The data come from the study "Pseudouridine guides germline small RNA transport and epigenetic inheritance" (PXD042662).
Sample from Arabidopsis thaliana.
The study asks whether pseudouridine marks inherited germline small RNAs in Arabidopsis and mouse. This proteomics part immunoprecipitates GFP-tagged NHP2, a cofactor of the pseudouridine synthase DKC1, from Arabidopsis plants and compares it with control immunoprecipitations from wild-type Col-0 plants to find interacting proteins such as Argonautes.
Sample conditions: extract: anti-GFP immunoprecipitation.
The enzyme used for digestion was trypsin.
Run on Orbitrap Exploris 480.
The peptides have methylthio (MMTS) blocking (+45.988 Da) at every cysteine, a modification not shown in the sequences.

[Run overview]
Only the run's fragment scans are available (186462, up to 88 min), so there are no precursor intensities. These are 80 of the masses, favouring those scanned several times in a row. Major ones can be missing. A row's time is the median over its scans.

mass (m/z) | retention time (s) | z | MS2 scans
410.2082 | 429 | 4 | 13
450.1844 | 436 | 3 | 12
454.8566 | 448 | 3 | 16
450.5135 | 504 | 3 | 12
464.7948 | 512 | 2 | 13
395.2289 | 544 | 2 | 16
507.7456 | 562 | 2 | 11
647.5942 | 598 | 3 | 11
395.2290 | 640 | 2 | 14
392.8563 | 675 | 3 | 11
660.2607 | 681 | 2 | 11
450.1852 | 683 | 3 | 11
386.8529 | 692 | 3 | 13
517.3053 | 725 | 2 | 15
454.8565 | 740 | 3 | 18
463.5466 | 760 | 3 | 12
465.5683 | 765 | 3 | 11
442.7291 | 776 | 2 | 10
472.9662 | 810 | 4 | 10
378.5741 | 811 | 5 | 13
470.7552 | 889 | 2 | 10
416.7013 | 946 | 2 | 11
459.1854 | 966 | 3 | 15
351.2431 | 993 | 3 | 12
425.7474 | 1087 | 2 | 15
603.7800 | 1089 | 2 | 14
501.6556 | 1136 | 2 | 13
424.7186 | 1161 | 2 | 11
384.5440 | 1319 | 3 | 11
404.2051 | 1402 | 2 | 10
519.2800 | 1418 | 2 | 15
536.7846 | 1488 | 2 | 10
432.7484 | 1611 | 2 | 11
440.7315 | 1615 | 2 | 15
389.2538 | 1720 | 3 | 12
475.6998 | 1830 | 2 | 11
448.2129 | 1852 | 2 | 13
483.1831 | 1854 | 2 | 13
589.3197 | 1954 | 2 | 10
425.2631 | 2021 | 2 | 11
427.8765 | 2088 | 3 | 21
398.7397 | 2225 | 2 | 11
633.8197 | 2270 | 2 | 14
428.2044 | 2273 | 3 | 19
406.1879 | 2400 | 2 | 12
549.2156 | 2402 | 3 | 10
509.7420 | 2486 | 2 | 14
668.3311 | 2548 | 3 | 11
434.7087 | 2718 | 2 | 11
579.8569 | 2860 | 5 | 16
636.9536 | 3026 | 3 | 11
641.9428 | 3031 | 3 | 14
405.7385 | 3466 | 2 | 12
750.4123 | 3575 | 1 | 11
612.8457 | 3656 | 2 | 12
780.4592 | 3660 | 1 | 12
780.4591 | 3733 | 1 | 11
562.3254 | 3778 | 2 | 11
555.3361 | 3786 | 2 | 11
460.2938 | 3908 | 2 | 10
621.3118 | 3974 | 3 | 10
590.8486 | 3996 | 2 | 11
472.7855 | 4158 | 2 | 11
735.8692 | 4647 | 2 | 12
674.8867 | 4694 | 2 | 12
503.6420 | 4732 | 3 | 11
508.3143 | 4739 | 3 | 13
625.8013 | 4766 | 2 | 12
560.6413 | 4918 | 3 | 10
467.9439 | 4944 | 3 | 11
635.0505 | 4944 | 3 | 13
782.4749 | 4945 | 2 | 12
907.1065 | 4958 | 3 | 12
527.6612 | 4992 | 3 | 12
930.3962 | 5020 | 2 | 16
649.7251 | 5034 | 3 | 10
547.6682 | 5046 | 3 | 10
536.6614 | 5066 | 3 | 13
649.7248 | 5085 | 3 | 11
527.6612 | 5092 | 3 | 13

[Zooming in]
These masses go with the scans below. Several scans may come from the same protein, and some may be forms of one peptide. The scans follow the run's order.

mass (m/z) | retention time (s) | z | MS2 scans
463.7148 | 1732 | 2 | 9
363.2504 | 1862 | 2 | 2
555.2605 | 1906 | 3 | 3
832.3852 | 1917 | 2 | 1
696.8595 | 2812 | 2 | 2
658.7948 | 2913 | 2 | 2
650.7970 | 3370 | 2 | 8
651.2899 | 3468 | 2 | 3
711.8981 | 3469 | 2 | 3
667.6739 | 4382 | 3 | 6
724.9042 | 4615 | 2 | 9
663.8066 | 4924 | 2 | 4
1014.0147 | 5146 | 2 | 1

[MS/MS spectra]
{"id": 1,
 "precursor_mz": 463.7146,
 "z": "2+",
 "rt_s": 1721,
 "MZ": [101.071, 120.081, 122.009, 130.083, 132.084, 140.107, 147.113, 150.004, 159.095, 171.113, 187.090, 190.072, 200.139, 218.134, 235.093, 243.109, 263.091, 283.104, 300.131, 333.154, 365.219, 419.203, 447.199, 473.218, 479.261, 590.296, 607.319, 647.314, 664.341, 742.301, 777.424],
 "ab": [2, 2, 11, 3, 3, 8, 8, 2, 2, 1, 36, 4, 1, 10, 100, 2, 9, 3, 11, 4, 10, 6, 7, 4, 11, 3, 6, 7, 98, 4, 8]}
Interpreted peaks:
147.113,y1
365.219,y3
479.261,y4
607.319,y5
664.341,y6
777.424,y7
263.091,b2
200.139,y2-18
590.296,y5-17
647.314,y6-17
122.009,a1
235.093,a2
171.113,internal LG
243.109,internal QN
300.131,internal GQN
333.154,internal NFA
447.199,internal GQNF
101.071,imm. Q
120.081,imm. F
Best match: CLGQNFAK
P(correct): 99%
Other contenders: none
Protein: Proline--tRNA ligase, cytoplasmic (At3g62120, Q9M1R2)

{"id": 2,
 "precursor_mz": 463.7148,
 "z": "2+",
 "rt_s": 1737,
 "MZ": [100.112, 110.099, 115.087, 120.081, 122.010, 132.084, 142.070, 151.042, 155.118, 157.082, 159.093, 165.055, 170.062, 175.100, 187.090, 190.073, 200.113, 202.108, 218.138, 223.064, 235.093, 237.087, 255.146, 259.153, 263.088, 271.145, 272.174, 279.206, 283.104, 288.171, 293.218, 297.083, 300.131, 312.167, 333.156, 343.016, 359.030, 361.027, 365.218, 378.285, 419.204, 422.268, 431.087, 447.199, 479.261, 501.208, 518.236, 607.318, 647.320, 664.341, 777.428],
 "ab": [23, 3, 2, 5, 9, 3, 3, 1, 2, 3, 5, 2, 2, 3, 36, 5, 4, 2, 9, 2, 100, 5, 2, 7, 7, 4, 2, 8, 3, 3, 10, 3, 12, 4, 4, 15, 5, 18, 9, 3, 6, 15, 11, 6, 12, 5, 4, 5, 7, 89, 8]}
The same precursor as scan 1 and at about the same time. Recurring here: scan 1's b2, y3, y4, y5, y6 and y7.
Interpreted peaks:
365.218,y3
479.261,y4
607.318,y5
664.341,y6
777.428,y7
263.088,b2
647.320,y6-17
122.010,a1
235.093,a2
300.131,internal GQN
333.156,internal NFA
447.199,internal GQNF
120.081,imm. F
Best match: CLGQNFAK
P(correct): 99%
Other contenders: none
Protein: Proline--tRNA ligase, cytoplasmic (At3g62120, Q9M1R2)

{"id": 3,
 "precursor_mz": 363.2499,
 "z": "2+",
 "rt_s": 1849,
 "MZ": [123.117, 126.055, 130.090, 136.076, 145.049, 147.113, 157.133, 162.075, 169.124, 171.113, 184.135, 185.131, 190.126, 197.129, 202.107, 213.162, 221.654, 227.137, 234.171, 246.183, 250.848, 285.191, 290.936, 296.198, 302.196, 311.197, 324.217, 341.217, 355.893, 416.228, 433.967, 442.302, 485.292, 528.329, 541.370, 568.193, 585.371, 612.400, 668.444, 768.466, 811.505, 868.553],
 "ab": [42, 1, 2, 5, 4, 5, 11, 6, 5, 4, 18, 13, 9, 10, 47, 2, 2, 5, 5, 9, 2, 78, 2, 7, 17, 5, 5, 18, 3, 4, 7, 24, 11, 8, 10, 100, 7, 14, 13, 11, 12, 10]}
Interpreted peaks:
147.113,y1
246.183,y2
442.302,y4
221.654,y4^2
541.370,y5
185.131,b2
157.133,a2
Best match: LAVPVVK
P(correct): 80%
Other contenders: none
Protein: Proline--tRNA ligase, cytoplasmic (At3g62120, Q9M1R2), if the peptide is right

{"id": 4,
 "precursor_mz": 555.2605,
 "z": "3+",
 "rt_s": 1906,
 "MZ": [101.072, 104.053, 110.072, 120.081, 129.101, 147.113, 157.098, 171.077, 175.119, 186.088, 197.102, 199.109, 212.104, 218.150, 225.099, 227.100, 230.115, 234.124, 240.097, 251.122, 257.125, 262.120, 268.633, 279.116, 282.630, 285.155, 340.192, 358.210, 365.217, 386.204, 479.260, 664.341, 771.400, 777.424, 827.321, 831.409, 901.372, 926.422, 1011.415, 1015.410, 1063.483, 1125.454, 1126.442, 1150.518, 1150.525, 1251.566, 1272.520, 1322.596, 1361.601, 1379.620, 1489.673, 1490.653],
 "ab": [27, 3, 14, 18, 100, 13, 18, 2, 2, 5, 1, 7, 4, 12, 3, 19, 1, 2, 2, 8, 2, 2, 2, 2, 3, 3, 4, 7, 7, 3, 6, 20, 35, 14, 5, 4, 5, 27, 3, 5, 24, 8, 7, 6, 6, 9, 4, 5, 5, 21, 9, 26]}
Relative to scan 2, this peptide measures about 737.34 Da heavier. Shared peaks include scan 2's y3, y4, y6 and y7.
Interpreted peaks:
147.113,y1
218.150,y2
365.217,y3
479.260,y4
664.341,y6
777.424,y7
926.422,y8
1063.483,y9
1150.518,y10
1251.566,y11
1322.596,y12
1379.620,y13
157.098,b2
285.155,b3
1361.601,y13-18
1489.673,y14-18
1490.653,y14-17
129.101,a2
186.088,internal QG
197.102,internal SH-28
212.104,internal GAT-18
225.099,internal SH
230.115,internal GAT
234.124,internal NF-28
257.125,internal QGA
262.120,internal NF
101.072,imm. Q
110.072,imm. H
120.081,imm. F
Best match: GVQGATSHCLGQNFAK
P(correct): 99%
Other contenders: none
Protein: Proline--tRNA ligase, cytoplasmic (At3g62120, Q9M1R2)

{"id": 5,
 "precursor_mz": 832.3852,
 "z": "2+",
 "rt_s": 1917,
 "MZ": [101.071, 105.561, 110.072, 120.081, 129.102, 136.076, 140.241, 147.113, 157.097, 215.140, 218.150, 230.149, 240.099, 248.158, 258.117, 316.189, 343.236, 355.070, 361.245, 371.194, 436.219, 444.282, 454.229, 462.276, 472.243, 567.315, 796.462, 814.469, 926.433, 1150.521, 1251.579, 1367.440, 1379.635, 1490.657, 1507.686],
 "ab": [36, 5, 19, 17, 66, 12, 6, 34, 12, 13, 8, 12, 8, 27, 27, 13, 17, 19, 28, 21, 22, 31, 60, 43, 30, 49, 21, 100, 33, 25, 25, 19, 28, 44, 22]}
Same neutral mass as scan 4, at another charge and at about the same time. Recurring here: scan 4's b2, y1, y2, y8, y10, y11 and y13.
Interpreted peaks:
147.113,y1
218.150,y2
926.433,y8
1150.521,y10
1251.579,y11
1379.635,y13
1507.686,y14
157.097,b2
1490.657,y14-17
129.102,a2
101.071,imm. Q
110.072,imm. H
120.081,imm. F
Best match: GVQGATSHCLGQNFAK
P(correct): 90%
Other contenders: none
Protein: Proline--tRNA ligase, cytoplasmic (At3g62120, Q9M1R2)

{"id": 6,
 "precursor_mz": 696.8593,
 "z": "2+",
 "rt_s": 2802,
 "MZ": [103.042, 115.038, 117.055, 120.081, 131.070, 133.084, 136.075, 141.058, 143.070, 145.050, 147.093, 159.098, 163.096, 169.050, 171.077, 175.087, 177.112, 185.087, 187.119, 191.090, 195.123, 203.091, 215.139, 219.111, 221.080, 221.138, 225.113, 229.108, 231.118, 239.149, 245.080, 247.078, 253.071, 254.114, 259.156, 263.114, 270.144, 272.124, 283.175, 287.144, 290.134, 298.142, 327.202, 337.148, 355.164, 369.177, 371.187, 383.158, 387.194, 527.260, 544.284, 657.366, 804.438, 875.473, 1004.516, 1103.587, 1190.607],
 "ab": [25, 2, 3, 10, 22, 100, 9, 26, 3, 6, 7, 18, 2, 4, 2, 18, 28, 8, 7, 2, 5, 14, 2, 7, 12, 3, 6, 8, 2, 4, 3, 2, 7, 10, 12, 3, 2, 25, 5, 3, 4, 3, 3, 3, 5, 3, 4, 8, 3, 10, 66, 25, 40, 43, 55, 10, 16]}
Interpreted peaks:
544.284,y5
657.366,y6
804.438,y7
875.473,y8
1004.516,y9
1103.587,y10
1190.607,y11
290.134,b3
527.260,y5-17
272.124,b3-18
371.187,b4-18
219.111,internal AF
120.081,imm. F
Best match: TTSVEAFIPNTGR
P(correct): 99%
Other contenders: none
Protein: Proline--tRNA ligase, cytoplasmic (At3g62120, Q9M1R2)

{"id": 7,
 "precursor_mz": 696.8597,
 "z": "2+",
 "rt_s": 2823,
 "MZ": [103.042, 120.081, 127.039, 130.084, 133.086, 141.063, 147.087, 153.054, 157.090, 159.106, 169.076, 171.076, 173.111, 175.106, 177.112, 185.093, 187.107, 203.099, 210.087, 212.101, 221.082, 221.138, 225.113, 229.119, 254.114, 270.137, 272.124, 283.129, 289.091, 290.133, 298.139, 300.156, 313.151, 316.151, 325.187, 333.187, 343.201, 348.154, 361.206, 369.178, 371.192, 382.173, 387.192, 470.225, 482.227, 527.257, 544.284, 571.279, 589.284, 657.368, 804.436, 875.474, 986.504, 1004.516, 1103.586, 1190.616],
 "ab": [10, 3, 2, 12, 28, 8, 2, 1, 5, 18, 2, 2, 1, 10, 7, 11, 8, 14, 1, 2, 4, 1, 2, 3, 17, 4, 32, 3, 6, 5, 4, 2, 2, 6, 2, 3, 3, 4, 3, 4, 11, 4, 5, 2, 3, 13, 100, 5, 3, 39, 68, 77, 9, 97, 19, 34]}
Same precursor as scan 6 and at about the same time. Shared peaks include that scan's b3, y5, y6, y7, y8, y9, y10 and y11.
Interpreted peaks:
333.187,y3
544.284,y5
657.368,y6
804.436,y7
875.474,y8
1004.516,y9
1103.586,y10
1190.616,y11
290.133,b3
589.284,b6
527.257,y5-17
986.504,y9-18
185.093,b2-18
272.124,b3-18
371.192,b4-18
175.106,a2
187.107,internal SV
212.101,internal PN
229.119,internal VE
298.139,internal SVE-18
300.156,internal VEA
313.151,internal PNT
316.151,internal SVE
325.187,internal IPN
348.154,internal EAF
120.081,imm. F
Best match: TTSVEAFIPNTGR
P(correct): 99%
Other contenders: none
Protein: Proline--tRNA ligase, cytoplasmic (At3g62120, Q9M1R2)

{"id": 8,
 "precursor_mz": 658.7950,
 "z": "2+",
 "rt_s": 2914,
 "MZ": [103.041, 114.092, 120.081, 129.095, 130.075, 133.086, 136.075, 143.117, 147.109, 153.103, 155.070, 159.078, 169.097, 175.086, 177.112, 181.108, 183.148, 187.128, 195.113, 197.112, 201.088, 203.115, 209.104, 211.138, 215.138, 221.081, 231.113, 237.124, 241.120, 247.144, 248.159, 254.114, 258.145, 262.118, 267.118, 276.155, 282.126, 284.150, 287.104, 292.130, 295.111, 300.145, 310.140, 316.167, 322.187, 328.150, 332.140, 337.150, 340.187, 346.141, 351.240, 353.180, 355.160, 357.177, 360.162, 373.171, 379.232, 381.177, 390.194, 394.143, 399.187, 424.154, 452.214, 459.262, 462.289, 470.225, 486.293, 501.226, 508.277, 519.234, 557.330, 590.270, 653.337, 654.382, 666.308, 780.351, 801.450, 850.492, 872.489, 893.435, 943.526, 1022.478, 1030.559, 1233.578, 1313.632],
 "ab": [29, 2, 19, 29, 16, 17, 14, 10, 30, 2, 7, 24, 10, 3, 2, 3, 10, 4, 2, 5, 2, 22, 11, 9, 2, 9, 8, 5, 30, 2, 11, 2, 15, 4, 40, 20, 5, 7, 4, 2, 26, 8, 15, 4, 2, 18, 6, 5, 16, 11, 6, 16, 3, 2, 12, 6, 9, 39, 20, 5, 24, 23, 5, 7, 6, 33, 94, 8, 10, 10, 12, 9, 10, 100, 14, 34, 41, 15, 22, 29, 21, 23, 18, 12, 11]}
Interpreted peaks:
276.155,y2
390.194,y3
666.308,y5
780.351,y6
893.435,y7
1022.478,y8
295.111,b2
424.154,b3
258.145,y2-18
373.171,y3-17
501.226,y4-18
231.113,b2-64
267.118,a2
357.177,internal EIN
120.081,imm. F
Best match: M[+15.9949]FEINFENEK
P(correct): 99%
Other contenders: none
Protein: Proline--tRNA ligase, cytoplasmic (At3g62120, Q9M1R2)

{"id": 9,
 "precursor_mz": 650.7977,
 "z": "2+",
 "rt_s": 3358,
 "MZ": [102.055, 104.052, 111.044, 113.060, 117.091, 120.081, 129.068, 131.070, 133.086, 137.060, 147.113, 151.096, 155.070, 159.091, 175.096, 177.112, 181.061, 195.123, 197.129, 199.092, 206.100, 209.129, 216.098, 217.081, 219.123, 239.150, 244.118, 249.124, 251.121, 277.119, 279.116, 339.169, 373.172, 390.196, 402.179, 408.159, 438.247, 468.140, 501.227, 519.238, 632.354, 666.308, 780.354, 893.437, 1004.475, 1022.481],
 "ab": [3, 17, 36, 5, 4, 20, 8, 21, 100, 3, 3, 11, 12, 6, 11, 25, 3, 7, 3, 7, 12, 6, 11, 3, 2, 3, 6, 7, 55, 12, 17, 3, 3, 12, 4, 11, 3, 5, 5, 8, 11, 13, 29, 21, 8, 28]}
Compared with scan 8, the neutral mass is about 15.99 Da lighter. Recurring here: that scan's y3, y5, y6, y7 and y8. Moved by the same mass: that scan's b2 to 279.116, b3 to 408.159.
Interpreted peaks:
147.113,y1
390.196,y3
519.238,y4
666.308,y5
780.354,y6
893.437,y7
1022.481,y8
279.116,b2
408.159,b3
373.172,y3-17
501.227,y4-18
1004.475,y8-18
251.121,a2
249.124,internal FE-28
277.119,internal FE
102.055,imm. E
104.052,imm. M
120.081,imm. F
Best match: MFEINFENEK
P(correct): 99%
Other contenders: none
Protein: Proline--tRNA ligase, cytoplasmic (At3g62120, Q9M1R2)

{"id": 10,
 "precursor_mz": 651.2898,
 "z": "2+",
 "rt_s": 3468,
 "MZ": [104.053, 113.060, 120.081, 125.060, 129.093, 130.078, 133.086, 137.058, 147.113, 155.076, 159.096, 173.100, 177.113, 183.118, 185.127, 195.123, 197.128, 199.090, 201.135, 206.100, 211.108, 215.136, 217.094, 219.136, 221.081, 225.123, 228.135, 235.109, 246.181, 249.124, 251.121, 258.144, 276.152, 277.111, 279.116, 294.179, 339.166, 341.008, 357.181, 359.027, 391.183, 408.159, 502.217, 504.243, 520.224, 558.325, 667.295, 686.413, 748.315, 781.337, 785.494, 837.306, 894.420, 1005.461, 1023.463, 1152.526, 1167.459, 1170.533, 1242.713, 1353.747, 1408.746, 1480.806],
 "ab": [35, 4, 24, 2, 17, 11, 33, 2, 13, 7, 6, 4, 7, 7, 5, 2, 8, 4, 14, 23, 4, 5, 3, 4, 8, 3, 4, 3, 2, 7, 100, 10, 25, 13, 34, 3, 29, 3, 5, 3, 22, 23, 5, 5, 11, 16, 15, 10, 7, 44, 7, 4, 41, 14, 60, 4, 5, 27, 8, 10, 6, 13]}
Compared with scan 9, the neutral mass is about 0.98 Da heavier. The peaks in common include that scan's b2, b3 and y1. Shifted by that mass: scan 9's y3 to 391.183, y4 to 520.224, y5 to 667.295, y6 to 781.337, y7 to 894.420.
Interpreted peaks:
147.113,y1
391.183,y3
520.224,y4
667.295,y5
781.337,y6
894.420,y7
1023.463,y8
1170.533,y9
279.116,b2
408.159,b3
258.144,y2-18
502.217,y4-18
1005.461,y8-18
1152.526,y9-18
251.121,a2
228.135,internal IN
504.243,internal FEIN
104.053,imm. M
120.081,imm. F
Best match: MFEINFEN[+0.9840]EK
P(correct): 99%
Other contenders: none
Protein: Proline--tRNA ligase, cytoplasmic (At3g62120, Q9M1R2)

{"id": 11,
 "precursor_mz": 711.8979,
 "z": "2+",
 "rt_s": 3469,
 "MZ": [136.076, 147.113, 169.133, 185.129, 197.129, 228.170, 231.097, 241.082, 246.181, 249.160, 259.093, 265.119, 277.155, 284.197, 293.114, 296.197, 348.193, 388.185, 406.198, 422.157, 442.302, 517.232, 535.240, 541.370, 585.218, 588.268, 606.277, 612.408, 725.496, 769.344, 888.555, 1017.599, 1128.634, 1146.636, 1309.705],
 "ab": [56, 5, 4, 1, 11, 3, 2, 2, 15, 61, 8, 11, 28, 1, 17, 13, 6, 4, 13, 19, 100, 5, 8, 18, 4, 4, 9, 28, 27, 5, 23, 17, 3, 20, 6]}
Interpreted peaks:
147.113,y1
246.181,y2
442.302,y4
541.370,y5
612.408,y6
725.496,y7
888.555,y8
1017.599,y9
1146.636,y10
1309.705,y11
277.155,b2
406.198,b3
535.240,b4
228.170,y2-18
1128.634,y10-18
388.185,b3-18
517.232,b4-18
249.160,a2
169.133,internal VP-28
185.129,internal LA
197.129,internal VP
231.097,internal EE-28
241.082,internal EE-18
259.093,internal EE
265.119,internal YE-28
284.197,internal LAV
293.114,internal YE
296.197,internal VPV
348.193,internal YLA
422.157,internal YEE
585.218,internal YEEY
136.076,imm. Y
Best match: IYEEYLAVPVVK
P(correct): 99%
Other contenders: none
Protein: Proline--tRNA ligase, cytoplasmic (At3g62120, Q9M1R2)

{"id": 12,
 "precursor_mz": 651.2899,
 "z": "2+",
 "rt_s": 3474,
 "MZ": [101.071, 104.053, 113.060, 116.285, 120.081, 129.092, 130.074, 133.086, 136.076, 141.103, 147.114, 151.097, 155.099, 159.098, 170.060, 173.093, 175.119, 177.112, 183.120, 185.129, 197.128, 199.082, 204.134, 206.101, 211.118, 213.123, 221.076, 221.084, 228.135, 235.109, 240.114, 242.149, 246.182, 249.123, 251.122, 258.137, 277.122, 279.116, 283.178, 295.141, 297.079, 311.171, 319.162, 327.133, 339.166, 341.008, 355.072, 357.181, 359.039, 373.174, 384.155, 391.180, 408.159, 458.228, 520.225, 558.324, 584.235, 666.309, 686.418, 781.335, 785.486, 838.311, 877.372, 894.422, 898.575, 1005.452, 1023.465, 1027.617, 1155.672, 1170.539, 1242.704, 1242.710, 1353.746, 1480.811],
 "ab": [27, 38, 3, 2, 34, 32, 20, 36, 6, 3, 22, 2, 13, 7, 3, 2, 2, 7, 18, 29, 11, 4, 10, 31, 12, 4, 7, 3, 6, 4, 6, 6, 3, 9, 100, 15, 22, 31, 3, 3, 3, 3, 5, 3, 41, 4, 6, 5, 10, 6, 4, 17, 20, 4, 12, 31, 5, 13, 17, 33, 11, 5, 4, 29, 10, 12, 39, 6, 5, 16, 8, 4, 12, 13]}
The same precursor as scan 10 and at about the same time. The peaks in common include that scan's b3, y1, y3, y4, y6, y7, y8 and y9.
Interpreted peaks:
147.114,y1
391.180,y3
520.225,y4
781.335,y6
894.422,y7
1023.465,y8
1170.539,y9
279.116,b2
408.159,b3
373.174,y3-18
1005.452,y8-18
251.122,a2
228.135,internal IN
104.053,imm. M
120.081,imm. F
Best match: MFEINFEN[+0.9840]EK
P(correct): 55%
Other contenders: MFEIN[+0.9840]FENEK 40%
Protein: Proline--tRNA ligase, cytoplasmic (At3g62120, Q9M1R2)

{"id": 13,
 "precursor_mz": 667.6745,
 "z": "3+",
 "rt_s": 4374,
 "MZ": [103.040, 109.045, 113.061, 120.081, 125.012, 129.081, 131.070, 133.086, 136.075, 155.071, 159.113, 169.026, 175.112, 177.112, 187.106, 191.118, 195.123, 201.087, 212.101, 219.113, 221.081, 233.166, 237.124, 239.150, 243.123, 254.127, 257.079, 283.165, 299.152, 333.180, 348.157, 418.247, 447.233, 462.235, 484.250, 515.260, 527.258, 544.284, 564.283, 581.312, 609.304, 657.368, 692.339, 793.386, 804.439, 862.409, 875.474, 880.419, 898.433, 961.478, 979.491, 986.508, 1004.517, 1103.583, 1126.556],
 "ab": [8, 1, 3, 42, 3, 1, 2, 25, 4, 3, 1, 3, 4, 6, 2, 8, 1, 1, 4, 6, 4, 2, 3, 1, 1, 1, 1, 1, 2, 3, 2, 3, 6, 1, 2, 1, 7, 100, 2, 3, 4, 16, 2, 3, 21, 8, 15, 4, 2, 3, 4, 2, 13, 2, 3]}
Compared with scan 7, this peptide measures about 608.30 Da heavier. Recurring here: that scan's y5, y6, y7, y8, y9 and y10. Shifted by that mass: that scan's b3 to 898.433 (b9 here).
Interpreted peaks:
447.233,y4
544.284,y5
657.368,y6
804.439,y7
875.474,y8
1004.517,y9
1103.583,y10
219.113,b2
609.304,b6
898.433,b9
527.258,y5-17
986.508,y9-18
692.339,b7-18
793.386,b8-18
880.419,b9-18
979.491,b10-18
191.118,a2
581.312,a6
201.087,internal EA
348.157,internal EAF
120.081,imm. F
136.075,imm. Y
Best match: FAGGLYTTSVEAFIPNTGR
P(correct): 99%
Other contenders: none
Protein: Proline--tRNA ligase, cytoplasmic (At3g62120, Q9M1R2)

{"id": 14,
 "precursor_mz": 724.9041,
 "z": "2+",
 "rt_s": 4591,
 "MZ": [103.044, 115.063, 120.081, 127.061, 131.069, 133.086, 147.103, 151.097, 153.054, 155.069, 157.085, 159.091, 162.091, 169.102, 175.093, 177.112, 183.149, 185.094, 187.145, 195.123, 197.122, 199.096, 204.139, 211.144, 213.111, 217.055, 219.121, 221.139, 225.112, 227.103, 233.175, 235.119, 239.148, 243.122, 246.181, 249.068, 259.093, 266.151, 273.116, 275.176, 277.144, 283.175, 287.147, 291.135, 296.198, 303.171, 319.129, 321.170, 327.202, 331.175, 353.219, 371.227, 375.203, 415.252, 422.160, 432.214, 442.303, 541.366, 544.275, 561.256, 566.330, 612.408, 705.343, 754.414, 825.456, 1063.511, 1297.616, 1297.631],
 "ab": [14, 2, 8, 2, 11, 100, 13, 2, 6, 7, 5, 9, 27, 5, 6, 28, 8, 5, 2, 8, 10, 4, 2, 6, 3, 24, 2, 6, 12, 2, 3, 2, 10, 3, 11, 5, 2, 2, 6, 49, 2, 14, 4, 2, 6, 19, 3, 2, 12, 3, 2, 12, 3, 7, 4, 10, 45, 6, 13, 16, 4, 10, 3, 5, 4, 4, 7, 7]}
Against scan 11, the neutral mass is about 26.01 Da heavier. Shared peaks include scan 11's y2, y4, y5 and y6. Moved by the same mass: that scan's b2 to 303.171, b3 to 432.214, b4 to 561.256.
Interpreted peaks:
246.181,y2
442.303,y4
541.366,y5
612.408,y6
303.171,b2
432.214,b3
561.256,b4
275.176,a2
296.198,internal VPV
Best match: [+26.0157]-IYEEYLAVPVVK
P(correct): 90%
Other contenders: none
Protein: Proline--tRNA ligase, cytoplasmic (At3g62120, Q9M1R2)

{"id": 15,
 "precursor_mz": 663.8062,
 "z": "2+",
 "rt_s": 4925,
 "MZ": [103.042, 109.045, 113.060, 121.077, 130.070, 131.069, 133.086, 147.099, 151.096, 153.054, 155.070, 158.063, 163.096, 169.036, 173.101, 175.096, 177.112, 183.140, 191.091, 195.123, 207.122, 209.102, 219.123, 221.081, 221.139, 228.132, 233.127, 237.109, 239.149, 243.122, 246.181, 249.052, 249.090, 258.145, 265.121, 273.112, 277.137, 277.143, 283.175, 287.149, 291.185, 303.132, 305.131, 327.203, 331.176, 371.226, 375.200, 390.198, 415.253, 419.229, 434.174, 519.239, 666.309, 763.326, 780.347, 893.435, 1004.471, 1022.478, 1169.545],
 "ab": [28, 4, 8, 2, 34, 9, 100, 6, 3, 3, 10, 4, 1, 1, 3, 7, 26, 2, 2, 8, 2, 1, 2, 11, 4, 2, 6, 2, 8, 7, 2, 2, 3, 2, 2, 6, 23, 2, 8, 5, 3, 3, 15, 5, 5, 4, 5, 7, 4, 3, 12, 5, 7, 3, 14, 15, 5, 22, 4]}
Relative to scan 9, the neutral mass is about 26.02 Da heavier. Recurring here: that scan's y3, y4, y5, y6, y7 and y8. Shifted by that mass: that scan's b2 to 305.131, b3 to 434.174.
Interpreted peaks:
390.198,y3
519.239,y4
666.309,y5
780.347,y6
893.435,y7
1022.478,y8
1169.545,y9
158.063,b1
305.131,b2
434.174,b3
258.145,y2-18
763.326,y6-17
1004.471,y8-18
130.070,a1
277.137,a2
375.200,internal INF
Best match: [+26.0157]-MFEINFENEK
P(correct): 85%
Other contenders: none
Protein: Proline--tRNA ligase, cytoplasmic (At3g62120, Q9M1R2)

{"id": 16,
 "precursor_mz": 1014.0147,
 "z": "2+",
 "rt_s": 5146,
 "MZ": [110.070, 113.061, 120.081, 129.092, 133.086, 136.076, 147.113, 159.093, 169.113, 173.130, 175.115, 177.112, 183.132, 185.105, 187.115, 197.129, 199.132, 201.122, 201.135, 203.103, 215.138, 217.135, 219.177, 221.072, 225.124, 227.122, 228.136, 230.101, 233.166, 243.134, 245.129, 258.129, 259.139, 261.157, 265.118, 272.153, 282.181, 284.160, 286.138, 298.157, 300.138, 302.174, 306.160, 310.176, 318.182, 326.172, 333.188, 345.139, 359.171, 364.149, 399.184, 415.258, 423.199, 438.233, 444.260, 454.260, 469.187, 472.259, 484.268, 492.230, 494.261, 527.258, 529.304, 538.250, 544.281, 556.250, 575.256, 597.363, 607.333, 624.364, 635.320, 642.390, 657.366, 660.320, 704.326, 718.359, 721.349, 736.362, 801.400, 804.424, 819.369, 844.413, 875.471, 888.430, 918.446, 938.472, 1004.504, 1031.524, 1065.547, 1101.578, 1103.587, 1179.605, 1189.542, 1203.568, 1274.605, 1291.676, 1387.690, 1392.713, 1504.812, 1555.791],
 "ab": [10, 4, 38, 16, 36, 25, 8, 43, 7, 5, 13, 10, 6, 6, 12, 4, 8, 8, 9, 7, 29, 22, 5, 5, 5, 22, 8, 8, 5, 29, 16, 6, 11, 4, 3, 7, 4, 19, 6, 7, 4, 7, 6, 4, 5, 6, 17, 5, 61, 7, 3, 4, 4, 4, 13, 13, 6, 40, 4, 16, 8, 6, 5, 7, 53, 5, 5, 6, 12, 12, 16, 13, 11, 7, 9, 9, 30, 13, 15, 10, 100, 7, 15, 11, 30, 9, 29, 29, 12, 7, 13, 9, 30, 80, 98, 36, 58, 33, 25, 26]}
Relative to scan 13, the neutral mass is about 26.01 Da heavier. The peaks in common include scan 13's y5, y6, y7, y8, y9 and y10. Moved by the same mass: scan 13's b2 to 245.129, b6 to 635.320.
Interpreted peaks:
333.188,y3
544.281,y5
657.366,y6
804.424,y7
875.471,y8
1004.504,y9
1103.587,y10
1291.676,y12
1392.713,y13
1555.791,y14
245.129,b2
359.171,b4
472.259,b5
635.320,b6
736.362,b7
527.258,y5-17
227.122,b2-18
718.359,b7-18
217.135,a2
444.260,a5
228.136,internal GGL
120.081,imm. F
136.076,imm. Y
Best match: [+26.0157]-FAGGLYTTSVEAFIPNTGR
P(correct): 90%
Other contenders: none
Protein: Proline--tRNA ligase, cytoplasmic (At3g62120, Q9M1R2)

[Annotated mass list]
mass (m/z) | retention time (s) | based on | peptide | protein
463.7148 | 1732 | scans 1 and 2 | CLGQNFAK | At3g62120
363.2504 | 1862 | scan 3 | LAVPVVK (uncertain) | At3g62120, if the peptide is right
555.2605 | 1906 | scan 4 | GVQGATSHCLGQNFAK | At3g62120
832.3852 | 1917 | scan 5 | GVQGATSHCLGQNFAK | At3g62120
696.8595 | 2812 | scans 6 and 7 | TTSVEAFIPNTGR | At3g62120
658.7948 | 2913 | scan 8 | M[+15.9949]FEINFENEK | At3g62120
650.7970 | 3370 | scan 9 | MFEINFENEK | At3g62120
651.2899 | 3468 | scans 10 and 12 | MFEINFEN[+0.9840]EK | At3g62120
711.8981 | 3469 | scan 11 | IYEEYLAVPVVK | At3g62120
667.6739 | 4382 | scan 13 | FAGGLYTTSVEAFIPNTGR | At3g62120
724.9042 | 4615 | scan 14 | [+26.0157]-IYEEYLAVPVVK | At3g62120
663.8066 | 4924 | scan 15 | [+26.0157]-MFEINFENEK | At3g62120
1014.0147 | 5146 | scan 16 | [+26.0157]-FAGGLYTTSVEAFIPNTGR | At3g62120

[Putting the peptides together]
- Scans 1, 2, 4, 5, 6, 7, 8, 9, 10, 11, 12, 13, 14, 15 and 16: 6 peptides of Proline--tRNA ligase, cytoplasmic (At3g62120, Q9M1R2). These scans cover residues 229-240 and 249-293 of its 530 residues. Scan 3 may belong here too.